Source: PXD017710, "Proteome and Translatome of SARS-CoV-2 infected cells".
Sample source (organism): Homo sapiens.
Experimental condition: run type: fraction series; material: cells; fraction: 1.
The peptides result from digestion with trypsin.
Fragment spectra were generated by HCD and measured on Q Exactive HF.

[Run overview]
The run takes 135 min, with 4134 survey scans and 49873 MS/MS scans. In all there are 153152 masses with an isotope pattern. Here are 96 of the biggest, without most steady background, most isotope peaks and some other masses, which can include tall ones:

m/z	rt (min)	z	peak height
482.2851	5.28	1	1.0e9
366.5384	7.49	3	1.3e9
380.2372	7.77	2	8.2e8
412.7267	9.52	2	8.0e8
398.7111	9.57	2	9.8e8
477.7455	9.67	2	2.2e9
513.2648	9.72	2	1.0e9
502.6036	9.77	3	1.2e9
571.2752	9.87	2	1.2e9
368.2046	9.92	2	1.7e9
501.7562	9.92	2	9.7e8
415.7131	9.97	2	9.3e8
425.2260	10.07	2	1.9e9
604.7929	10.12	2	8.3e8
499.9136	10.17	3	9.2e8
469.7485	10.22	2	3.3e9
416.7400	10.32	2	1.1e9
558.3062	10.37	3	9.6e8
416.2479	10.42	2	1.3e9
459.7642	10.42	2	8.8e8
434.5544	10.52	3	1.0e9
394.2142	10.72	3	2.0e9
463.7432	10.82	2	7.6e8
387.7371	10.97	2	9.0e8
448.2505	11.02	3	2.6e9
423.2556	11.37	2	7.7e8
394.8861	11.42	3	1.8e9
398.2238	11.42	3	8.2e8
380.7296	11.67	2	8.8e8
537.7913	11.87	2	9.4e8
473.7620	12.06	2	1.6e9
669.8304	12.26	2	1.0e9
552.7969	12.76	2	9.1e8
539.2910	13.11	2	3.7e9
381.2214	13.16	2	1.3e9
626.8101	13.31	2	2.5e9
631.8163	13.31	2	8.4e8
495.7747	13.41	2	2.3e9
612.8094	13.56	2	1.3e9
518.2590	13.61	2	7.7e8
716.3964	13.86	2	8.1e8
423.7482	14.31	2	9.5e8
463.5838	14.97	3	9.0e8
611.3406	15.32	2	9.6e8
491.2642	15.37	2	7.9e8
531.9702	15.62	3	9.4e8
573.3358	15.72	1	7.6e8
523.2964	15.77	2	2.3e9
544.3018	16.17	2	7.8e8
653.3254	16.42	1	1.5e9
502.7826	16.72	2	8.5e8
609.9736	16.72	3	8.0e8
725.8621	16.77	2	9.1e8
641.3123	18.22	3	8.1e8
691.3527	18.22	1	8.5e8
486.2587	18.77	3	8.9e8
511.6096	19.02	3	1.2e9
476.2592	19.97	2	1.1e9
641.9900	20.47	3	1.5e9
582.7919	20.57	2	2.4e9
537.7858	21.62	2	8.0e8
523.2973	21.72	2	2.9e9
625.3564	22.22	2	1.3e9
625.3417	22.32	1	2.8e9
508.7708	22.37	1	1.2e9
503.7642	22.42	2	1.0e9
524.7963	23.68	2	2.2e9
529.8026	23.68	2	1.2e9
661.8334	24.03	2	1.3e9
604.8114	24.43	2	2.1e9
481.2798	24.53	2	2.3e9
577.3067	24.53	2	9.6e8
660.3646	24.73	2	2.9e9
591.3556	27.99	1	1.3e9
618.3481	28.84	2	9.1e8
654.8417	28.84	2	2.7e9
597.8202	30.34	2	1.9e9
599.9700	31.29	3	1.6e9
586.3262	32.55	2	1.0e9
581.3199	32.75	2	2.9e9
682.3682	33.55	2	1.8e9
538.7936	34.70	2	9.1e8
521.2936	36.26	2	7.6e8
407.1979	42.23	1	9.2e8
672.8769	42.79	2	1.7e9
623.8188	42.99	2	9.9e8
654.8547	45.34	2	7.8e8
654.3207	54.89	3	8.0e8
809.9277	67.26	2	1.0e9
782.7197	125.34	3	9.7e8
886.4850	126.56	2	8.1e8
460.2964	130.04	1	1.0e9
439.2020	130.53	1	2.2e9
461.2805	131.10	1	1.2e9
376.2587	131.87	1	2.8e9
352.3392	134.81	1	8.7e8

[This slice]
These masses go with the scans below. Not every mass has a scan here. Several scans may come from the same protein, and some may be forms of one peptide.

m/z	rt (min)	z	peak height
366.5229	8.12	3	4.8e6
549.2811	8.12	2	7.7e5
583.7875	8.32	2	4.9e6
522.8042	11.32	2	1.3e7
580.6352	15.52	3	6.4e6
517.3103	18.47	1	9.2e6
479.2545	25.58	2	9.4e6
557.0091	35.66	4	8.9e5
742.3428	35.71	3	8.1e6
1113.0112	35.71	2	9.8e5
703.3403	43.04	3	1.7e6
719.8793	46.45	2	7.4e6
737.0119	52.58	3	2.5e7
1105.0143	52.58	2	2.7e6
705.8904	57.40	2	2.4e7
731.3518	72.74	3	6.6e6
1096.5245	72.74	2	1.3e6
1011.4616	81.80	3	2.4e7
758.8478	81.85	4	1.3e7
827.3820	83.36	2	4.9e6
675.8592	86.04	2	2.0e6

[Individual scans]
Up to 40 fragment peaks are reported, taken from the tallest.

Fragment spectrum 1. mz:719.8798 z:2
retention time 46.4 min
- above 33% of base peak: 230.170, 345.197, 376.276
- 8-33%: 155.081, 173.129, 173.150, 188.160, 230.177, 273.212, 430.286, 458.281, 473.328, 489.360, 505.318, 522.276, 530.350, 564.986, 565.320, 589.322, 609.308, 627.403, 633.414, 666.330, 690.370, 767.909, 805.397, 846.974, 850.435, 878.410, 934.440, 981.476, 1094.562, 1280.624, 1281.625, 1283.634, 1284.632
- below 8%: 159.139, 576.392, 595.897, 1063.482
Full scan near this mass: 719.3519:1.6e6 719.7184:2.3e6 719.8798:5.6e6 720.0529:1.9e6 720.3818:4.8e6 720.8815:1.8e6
Fragment assignments:
230.17,cleaved tag
345.20,b(1)
376.28,y(1)
458.28,b(2)
589.32,b(3)
505.32,y(2)
430.29,a(2)
934.44,b(6)
805.40,b(5)
981.48,y(6)
1094.56,y(7)
850.44,y(5)
1063.48,b(7)
Leading candidate: [TMT6plex]-DLMESEEK[TMT6plex] (99%)
Protein: Inositol 1,4,5-trisphosphate-gated calcium channel ITPR3 (ITPR3, Q14573)

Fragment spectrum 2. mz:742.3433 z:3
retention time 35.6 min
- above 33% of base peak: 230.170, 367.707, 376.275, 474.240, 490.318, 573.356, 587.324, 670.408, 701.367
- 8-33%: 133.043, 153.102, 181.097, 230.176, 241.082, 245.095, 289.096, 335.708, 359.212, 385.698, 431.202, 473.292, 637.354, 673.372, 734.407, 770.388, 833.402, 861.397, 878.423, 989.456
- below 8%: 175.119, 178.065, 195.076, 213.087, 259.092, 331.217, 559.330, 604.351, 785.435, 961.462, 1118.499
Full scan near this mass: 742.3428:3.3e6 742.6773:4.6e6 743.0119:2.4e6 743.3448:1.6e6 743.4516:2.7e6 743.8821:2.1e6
Fragment assignments:
474.24,b(2)
670.41,y(4)-CH4SO
230.17,cleaved tag
701.37,b(4)
490.32,y(2)
587.32,b(3)
367.71,y(4)++
376.28,y(1)
573.36,y(3)-CH4SO
241.08,int EE-H2O
734.41,y(4)
133.04,immonium C(cam)
833.40,a(5)
861.40,b(5)
359.21,b(1)
335.71,y(4)-CH4SO++
245.10,int PM[Oxidation]
989.46,b(6)
673.37,a(4)
637.35,y(3)
289.10,int C[Carbamidomethyl]Q
473.29,y(2)-NH3
961.46,a(6)
785.44,y(5)-CH4SO
1118.50,b(7)
259.09,int EE
331.22,a(1)
213.09,int DP
559.33,a(3)
Leading candidate: [TMT6plex]-EDLNC[Carbamidomethyl]QEEEDPM[Oxidation]NK[TMT6plex] (99%)
Protein: Eukaryotic translation initiation factor 3 subunit G (EIF3G, O75821)

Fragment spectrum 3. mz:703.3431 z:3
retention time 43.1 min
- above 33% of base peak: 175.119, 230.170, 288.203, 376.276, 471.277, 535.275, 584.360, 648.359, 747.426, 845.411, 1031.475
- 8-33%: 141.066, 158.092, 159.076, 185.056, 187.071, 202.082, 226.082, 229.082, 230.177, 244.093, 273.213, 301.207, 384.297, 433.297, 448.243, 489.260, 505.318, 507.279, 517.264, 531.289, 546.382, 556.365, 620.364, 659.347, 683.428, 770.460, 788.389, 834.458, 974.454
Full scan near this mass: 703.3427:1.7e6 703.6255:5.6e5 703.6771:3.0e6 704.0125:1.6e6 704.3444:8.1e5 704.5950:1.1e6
Fragment assignments:
535.28,b(3)
648.36,b(4)
230.17,cleaved tag
845.41,y(7)
175.12,y(1)
288.20,y(2)
584.36,b(4)-CH4SO
1031.48,y(9)
747.43,b(5)
471.28,b(3)-CH4SO
620.36,a(4)
659.35,y(5)
683.43,b(5)-CH4SO
448.24,b(2)
507.28,a(3)
187.07,int EG
517.26,b(3)-H2O
244.09,int NE
202.08,int SN
158.09,y(1)-NH3
226.08,int NE-H2O
301.21,b(1)
531.29,y(4)
974.45,y(8)
159.08,int EG-CO
834.46,b(6)
770.46,b(6)-CH4SO
273.21,a(1)
788.39,y(6)
Leading candidate: [TMT6plex]-AM[Oxidation]SLVSNEGEGEQNEIR (99%)
Protein: Inositol 1,4,5-trisphosphate-gated calcium channel ITPR3 (ITPR3, Q14573)

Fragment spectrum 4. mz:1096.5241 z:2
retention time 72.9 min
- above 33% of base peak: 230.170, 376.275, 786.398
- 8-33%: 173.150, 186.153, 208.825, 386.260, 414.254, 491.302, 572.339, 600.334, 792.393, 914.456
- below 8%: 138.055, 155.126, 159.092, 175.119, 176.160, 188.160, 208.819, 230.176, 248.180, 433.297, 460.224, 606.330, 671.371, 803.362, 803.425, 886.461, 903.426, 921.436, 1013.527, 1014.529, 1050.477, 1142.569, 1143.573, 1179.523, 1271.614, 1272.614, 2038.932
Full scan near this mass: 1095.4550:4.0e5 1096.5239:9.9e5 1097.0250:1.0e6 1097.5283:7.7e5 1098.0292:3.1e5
Fragment assignments:
230.17,cleaved tag
376.28,y(1)
786.40,b(5)
414.25,b(2)
491.30,y(2)
572.34,a(3)
600.33,b(3)
914.46,b(6)
792.39,y(5)
386.26,a(2)
671.37,b(4)
606.33,y(3)
1179.52,y(8)
1014.53,b(7) isotope
921.44,y(6)
1013.53,b(7)
903.43,y(6)-H2O
886.46,a(6)
1050.48,y(7)
1272.61,b(9) isotope
159.09,immonium W
1271.61,b(9)
1142.57,b(8)
Leading candidate: [TMT6plex]-PSWADQVEEEGEDDK[TMT6plex] (99%)
Protein: Eukaryotic translation initiation factor 3 subunit G (EIF3G, O75821)

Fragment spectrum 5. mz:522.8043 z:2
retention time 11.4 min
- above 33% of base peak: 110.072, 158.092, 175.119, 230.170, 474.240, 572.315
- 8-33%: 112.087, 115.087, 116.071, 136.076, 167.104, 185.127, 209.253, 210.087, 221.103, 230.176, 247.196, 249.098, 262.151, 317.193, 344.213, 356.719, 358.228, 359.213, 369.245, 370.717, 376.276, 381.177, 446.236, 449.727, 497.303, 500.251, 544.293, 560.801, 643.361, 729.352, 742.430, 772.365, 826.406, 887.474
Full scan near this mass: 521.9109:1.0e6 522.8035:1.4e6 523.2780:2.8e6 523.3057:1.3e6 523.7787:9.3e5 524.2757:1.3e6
Fragment assignments:
175.12,y(1)
230.17,cleaved tag
158.09,y(1)-NH3
544.29,b(3)
112.09,immonium R-NH3
643.36,b(4)
742.43,b(5)
358.23,b(1)
Leading candidate: [TMT6plex]-QGEVVQR (95%)
Protein: Isoform 2 of Negative elongation factor B (NELFB, Q8WX92-2) (or a close relative)

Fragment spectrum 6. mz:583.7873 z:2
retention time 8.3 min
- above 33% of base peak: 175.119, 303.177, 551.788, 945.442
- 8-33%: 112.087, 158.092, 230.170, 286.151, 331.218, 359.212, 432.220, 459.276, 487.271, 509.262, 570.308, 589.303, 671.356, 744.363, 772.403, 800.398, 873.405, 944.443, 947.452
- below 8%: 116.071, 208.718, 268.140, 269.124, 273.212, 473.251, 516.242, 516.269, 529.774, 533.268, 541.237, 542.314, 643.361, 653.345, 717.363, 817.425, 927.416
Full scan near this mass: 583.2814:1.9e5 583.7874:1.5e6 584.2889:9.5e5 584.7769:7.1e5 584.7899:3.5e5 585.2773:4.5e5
Fragment assignments:
551.79,parent-CH4SO++
303.18,y(2)
175.12,y(1)
230.17,cleaved tag
800.40,b(5)-CH4SO
359.21,b(1)
487.27,b(2)
331.22,a(1)
459.28,a(2)
744.36,y(6)-CH4SO
432.22,y(3)
286.15,y(2)-NH3
671.36,b(4)-CH4SO
570.31,b(3)-CH4SO
158.09,y(1)-NH3
112.09,immonium R-NH3
533.27,y(4)
516.24,y(4)-NH3
Leading candidate: [TMT6plex]-EQM[Oxidation]TEQR (99%)
Protein: Inositol 1,4,5-trisphosphate-gated calcium channel ITPR3 (ITPR3, Q14573) (or a close relative)

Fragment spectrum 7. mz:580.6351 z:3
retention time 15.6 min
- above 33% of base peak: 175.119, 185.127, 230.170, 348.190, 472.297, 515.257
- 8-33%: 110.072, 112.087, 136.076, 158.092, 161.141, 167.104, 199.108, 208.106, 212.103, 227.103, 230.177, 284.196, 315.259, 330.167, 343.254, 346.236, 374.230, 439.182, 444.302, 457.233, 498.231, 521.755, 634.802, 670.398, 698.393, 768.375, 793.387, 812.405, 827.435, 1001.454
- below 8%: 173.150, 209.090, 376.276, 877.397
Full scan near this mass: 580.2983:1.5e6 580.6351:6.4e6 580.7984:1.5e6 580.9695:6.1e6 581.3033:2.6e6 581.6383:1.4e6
Fragment assignments:
472.30,b(2)
230.17,cleaved tag
175.12,y(1)
515.26,y(4)
634.80,y(10)++
343.25,b(1)
698.39,b(4)
112.09,immonium R-NH3
315.26,a(1)
521.76,y(8)++
444.30,a(2)
827.44,b(5)
768.38,y(6)-NH3
227.10,int EP
457.23,y(7)++
670.40,a(4)
199.11,int EP-CO
212.10,int PN
498.23,y(4)-NH3
158.09,y(1)-NH3
Leading candidate: [TMT6plex]-LEPEEQNRPNER (99%)
Protein: Histone-lysine N-methyltransferase NSD3 (NSD3, Q9BZ95)

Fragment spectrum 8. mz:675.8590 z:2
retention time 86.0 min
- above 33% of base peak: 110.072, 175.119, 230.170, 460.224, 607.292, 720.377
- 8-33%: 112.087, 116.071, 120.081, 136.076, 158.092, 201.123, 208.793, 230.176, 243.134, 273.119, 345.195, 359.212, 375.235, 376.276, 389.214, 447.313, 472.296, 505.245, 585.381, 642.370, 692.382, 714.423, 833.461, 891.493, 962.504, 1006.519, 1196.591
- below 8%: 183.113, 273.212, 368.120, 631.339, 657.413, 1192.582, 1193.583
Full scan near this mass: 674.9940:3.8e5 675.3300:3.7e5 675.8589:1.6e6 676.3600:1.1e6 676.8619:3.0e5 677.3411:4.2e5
Fragment assignments:
175.12,y(1)
230.17,cleaved tag
460.22,b(2)
607.29,b(3)
720.38,b(4)
891.49,y(7)
833.46,b(5)
158.09,y(1)-NH3
389.21,y(3)
962.50,b(6)
120.08,immonium F
1006.52,y(8)
345.20,b(1)
273.12,y(2)-NH3
692.38,a(4)
243.13,int LE
112.09,immonium R-NH3
631.34,y(5)
Leading candidate: [TMT6plex]-DDFILEVDR (99%)
Protein: Inositol 1,4,5-trisphosphate-gated calcium channel ITPR3 (ITPR3, Q14573) (or a close relative)

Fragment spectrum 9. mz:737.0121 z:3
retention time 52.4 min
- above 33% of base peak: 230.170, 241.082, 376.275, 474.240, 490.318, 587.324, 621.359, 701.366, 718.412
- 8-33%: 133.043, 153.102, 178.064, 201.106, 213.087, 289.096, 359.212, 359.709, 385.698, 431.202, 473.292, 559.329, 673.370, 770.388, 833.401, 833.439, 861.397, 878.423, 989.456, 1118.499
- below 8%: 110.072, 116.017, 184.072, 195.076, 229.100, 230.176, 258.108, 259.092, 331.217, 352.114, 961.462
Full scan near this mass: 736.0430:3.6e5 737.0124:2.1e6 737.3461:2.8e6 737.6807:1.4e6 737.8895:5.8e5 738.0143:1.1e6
Against scan 2, the neutral mass is about 15.99 Da lighter. Shared peaks include scan 2's b(2), b(3), b(4), b(5), b(6), b(7), y(1) and y(2). Moved by the same mass, divided by the ion's charge: scan 2's y(3) to 621.36, y(4) to 718.41, y(4)++ to 359.71.
Fragment assignments:
718.41,y(4)
474.24,b(2)
230.17,cleaved tag
701.37,b(4)
490.32,y(2)
587.32,b(3)
621.36,y(3)
376.28,y(1)
241.08,int EE-H2O
861.40,b(5)
133.04,immonium C(cam)
833.40,a(5)
201.11,int PM-CO
673.37,a(4)
359.21,b(1)
989.46,b(6)
213.09,int DP
473.29,y(2)-NH3
289.10,int C[Carbamidomethyl]Q
359.71,y(4)++
833.44,y(5)
1118.50,b(7)
559.33,a(3)
259.09,int EE
961.46,a(6)
258.11,int QE
229.10,int PM
331.22,a(1)
Leading candidate: [TMT6plex]-EDLNC[Carbamidomethyl]QEEEDPMNK[TMT6plex] (99%)
Protein: Eukaryotic translation initiation factor 3 subunit G (EIF3G, O75821)

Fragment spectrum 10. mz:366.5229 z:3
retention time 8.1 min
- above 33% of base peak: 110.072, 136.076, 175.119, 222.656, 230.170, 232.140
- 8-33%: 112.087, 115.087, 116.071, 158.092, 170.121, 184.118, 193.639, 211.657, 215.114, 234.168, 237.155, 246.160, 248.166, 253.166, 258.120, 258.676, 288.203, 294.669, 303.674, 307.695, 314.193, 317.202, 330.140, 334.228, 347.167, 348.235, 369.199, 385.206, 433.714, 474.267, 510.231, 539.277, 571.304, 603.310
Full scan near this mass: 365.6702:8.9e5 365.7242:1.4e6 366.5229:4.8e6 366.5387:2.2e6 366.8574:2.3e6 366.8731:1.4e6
Fragment assignments:
232.14,y(2)
175.12,y(1)
230.17,cleaved tag
136.08,immonium Y
158.09,y(1)-NH3
571.30,b(3)-NH3
294.67,b(3)++
347.17,y(3)
112.09,immonium R-NH3
433.71,b(5)++
510.23,y(4)
215.11,y(2)-NH3
330.14,y(3)-NH3
317.20,b(1)
237.16,b(2)++
Leading candidate: [TMT6plex]-SRDYN[Deamidated]GR (99%)
Protein: RNA-binding protein 3 (RBM3, P98179)

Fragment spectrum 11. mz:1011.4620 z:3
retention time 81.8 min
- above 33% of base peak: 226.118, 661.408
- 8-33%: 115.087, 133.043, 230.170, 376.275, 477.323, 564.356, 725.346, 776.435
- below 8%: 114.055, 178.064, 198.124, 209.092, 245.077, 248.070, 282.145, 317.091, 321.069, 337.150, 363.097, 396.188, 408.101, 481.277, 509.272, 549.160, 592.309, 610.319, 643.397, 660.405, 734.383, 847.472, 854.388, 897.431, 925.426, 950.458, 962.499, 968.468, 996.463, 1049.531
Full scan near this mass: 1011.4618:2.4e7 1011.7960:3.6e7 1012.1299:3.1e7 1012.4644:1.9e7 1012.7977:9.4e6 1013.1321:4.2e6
Fragment assignments:
661.41,y(4)
226.12,int PQ
477.32,y(2)
376.28,y(1)
230.17,cleaved tag
564.36,y(3)
776.44,y(5)
133.04,immonium C(cam)
282.15,int PPS
248.07,int SC[Carbamidomethyl]
509.27,int PPSGGL
847.47,y(6)
198.12,int PQ-CO
643.40,y(4)-H2O
363.10,int C[Carbamidomethyl]SD
245.08,int DE
114.06,b(1)
1049.53,y(8)
962.50,y(7)
321.07,int C[Carbamidomethyl]C[Carbamidomethyl]
396.19,int PPSGG
408.10,int SC[Carbamidomethyl]C[Carbamidomethyl]
Leading candidate: [Acetyl]-AEPQPPSGGLTDEAALSC[Carbamidomethyl]C[Carbamidomethyl]SDADPSTK[TMT6plex] (90%)
Protein: Lactoylglutathione lyase (GLO1, Q04760)

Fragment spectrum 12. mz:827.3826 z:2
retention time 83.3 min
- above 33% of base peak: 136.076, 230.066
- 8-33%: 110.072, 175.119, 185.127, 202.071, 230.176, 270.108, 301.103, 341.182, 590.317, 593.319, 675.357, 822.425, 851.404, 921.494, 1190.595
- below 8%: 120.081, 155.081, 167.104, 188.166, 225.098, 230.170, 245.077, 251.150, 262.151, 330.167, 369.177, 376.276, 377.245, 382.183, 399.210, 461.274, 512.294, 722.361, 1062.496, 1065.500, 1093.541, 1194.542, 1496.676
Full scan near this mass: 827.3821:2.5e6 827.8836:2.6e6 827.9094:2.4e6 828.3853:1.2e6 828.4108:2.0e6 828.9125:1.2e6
Fragment assignments: nothing assigned
Leading candidate: unassigned

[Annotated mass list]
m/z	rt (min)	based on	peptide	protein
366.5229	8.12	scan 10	[TMT6plex]-SRDYN[Deamidated]GR	RBM3
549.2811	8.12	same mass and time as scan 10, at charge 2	[TMT6plex]-SRDYN[Deamidated]GR	RBM3
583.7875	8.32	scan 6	[TMT6plex]-EQM[Oxidation]TEQR	ITPR3 (or a close relative)
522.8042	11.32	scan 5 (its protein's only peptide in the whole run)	[TMT6plex]-QGEVVQR	NELFB (or a close relative) (rests on one peptide)
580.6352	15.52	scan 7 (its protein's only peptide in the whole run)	[TMT6plex]-LEPEEQNRPNER	NSD3 (rests on one peptide)
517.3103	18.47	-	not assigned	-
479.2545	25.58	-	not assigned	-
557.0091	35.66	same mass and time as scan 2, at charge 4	[TMT6plex]-EDLNC[Carbamidomethyl]QEEEDPM[Oxidation]NK[TMT6plex]	EIF3G
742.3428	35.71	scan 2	[TMT6plex]-EDLNC[Carbamidomethyl]QEEEDPM[Oxidation]NK[TMT6plex]	EIF3G
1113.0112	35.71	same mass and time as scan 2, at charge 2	[TMT6plex]-EDLNC[Carbamidomethyl]QEEEDPM[Oxidation]NK[TMT6plex]	EIF3G
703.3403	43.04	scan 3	[TMT6plex]-AM[Oxidation]SLVSNEGEGEQNEIR	ITPR3
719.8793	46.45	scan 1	[TMT6plex]-DLMESEEK[TMT6plex]	ITPR3
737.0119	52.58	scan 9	[TMT6plex]-EDLNC[Carbamidomethyl]QEEEDPMNK[TMT6plex]	EIF3G
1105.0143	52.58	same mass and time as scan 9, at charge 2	[TMT6plex]-EDLNC[Carbamidomethyl]QEEEDPMNK[TMT6plex]	EIF3G
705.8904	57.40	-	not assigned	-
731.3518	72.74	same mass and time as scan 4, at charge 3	[TMT6plex]-PSWADQVEEEGEDDK[TMT6plex]	EIF3G
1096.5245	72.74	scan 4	[TMT6plex]-PSWADQVEEEGEDDK[TMT6plex]	EIF3G
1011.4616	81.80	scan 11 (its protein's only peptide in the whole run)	[Acetyl]-AEPQPPSGGLTDEAALSC[Carbamidomethyl]C[Carbamidomethyl]SDADPSTK[TMT6plex]	GLO1 (rests on one peptide)
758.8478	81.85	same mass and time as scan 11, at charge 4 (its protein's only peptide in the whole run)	[Acetyl]-AEPQPPSGGLTDEAALSC[Carbamidomethyl]C[Carbamidomethyl]SDADPSTK[TMT6plex]	GLO1 (rests on one peptide)
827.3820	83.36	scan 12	not assigned	-
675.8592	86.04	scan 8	[TMT6plex]-DDFILEVDR	ITPR3 (or a close relative)

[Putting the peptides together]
- Scans 1, 3, 6 and 8: 4 peptides of Inositol 1,4,5-trisphosphate-gated calcium channel ITPR3 (ITPR3, Q14573). These scans cover residues 1653-1660, 2393-2401, 2607-2623 and 2648-2654 of its 2671 residues. 2 of the peptides could also come from a close relative.
- Scans 2, 4 and 9: 2 peptides of Eukaryotic translation initiation factor 3 subunit G (EIF3G, O75821). These scans cover residues 10-24 and 135-148 of its 320 residues.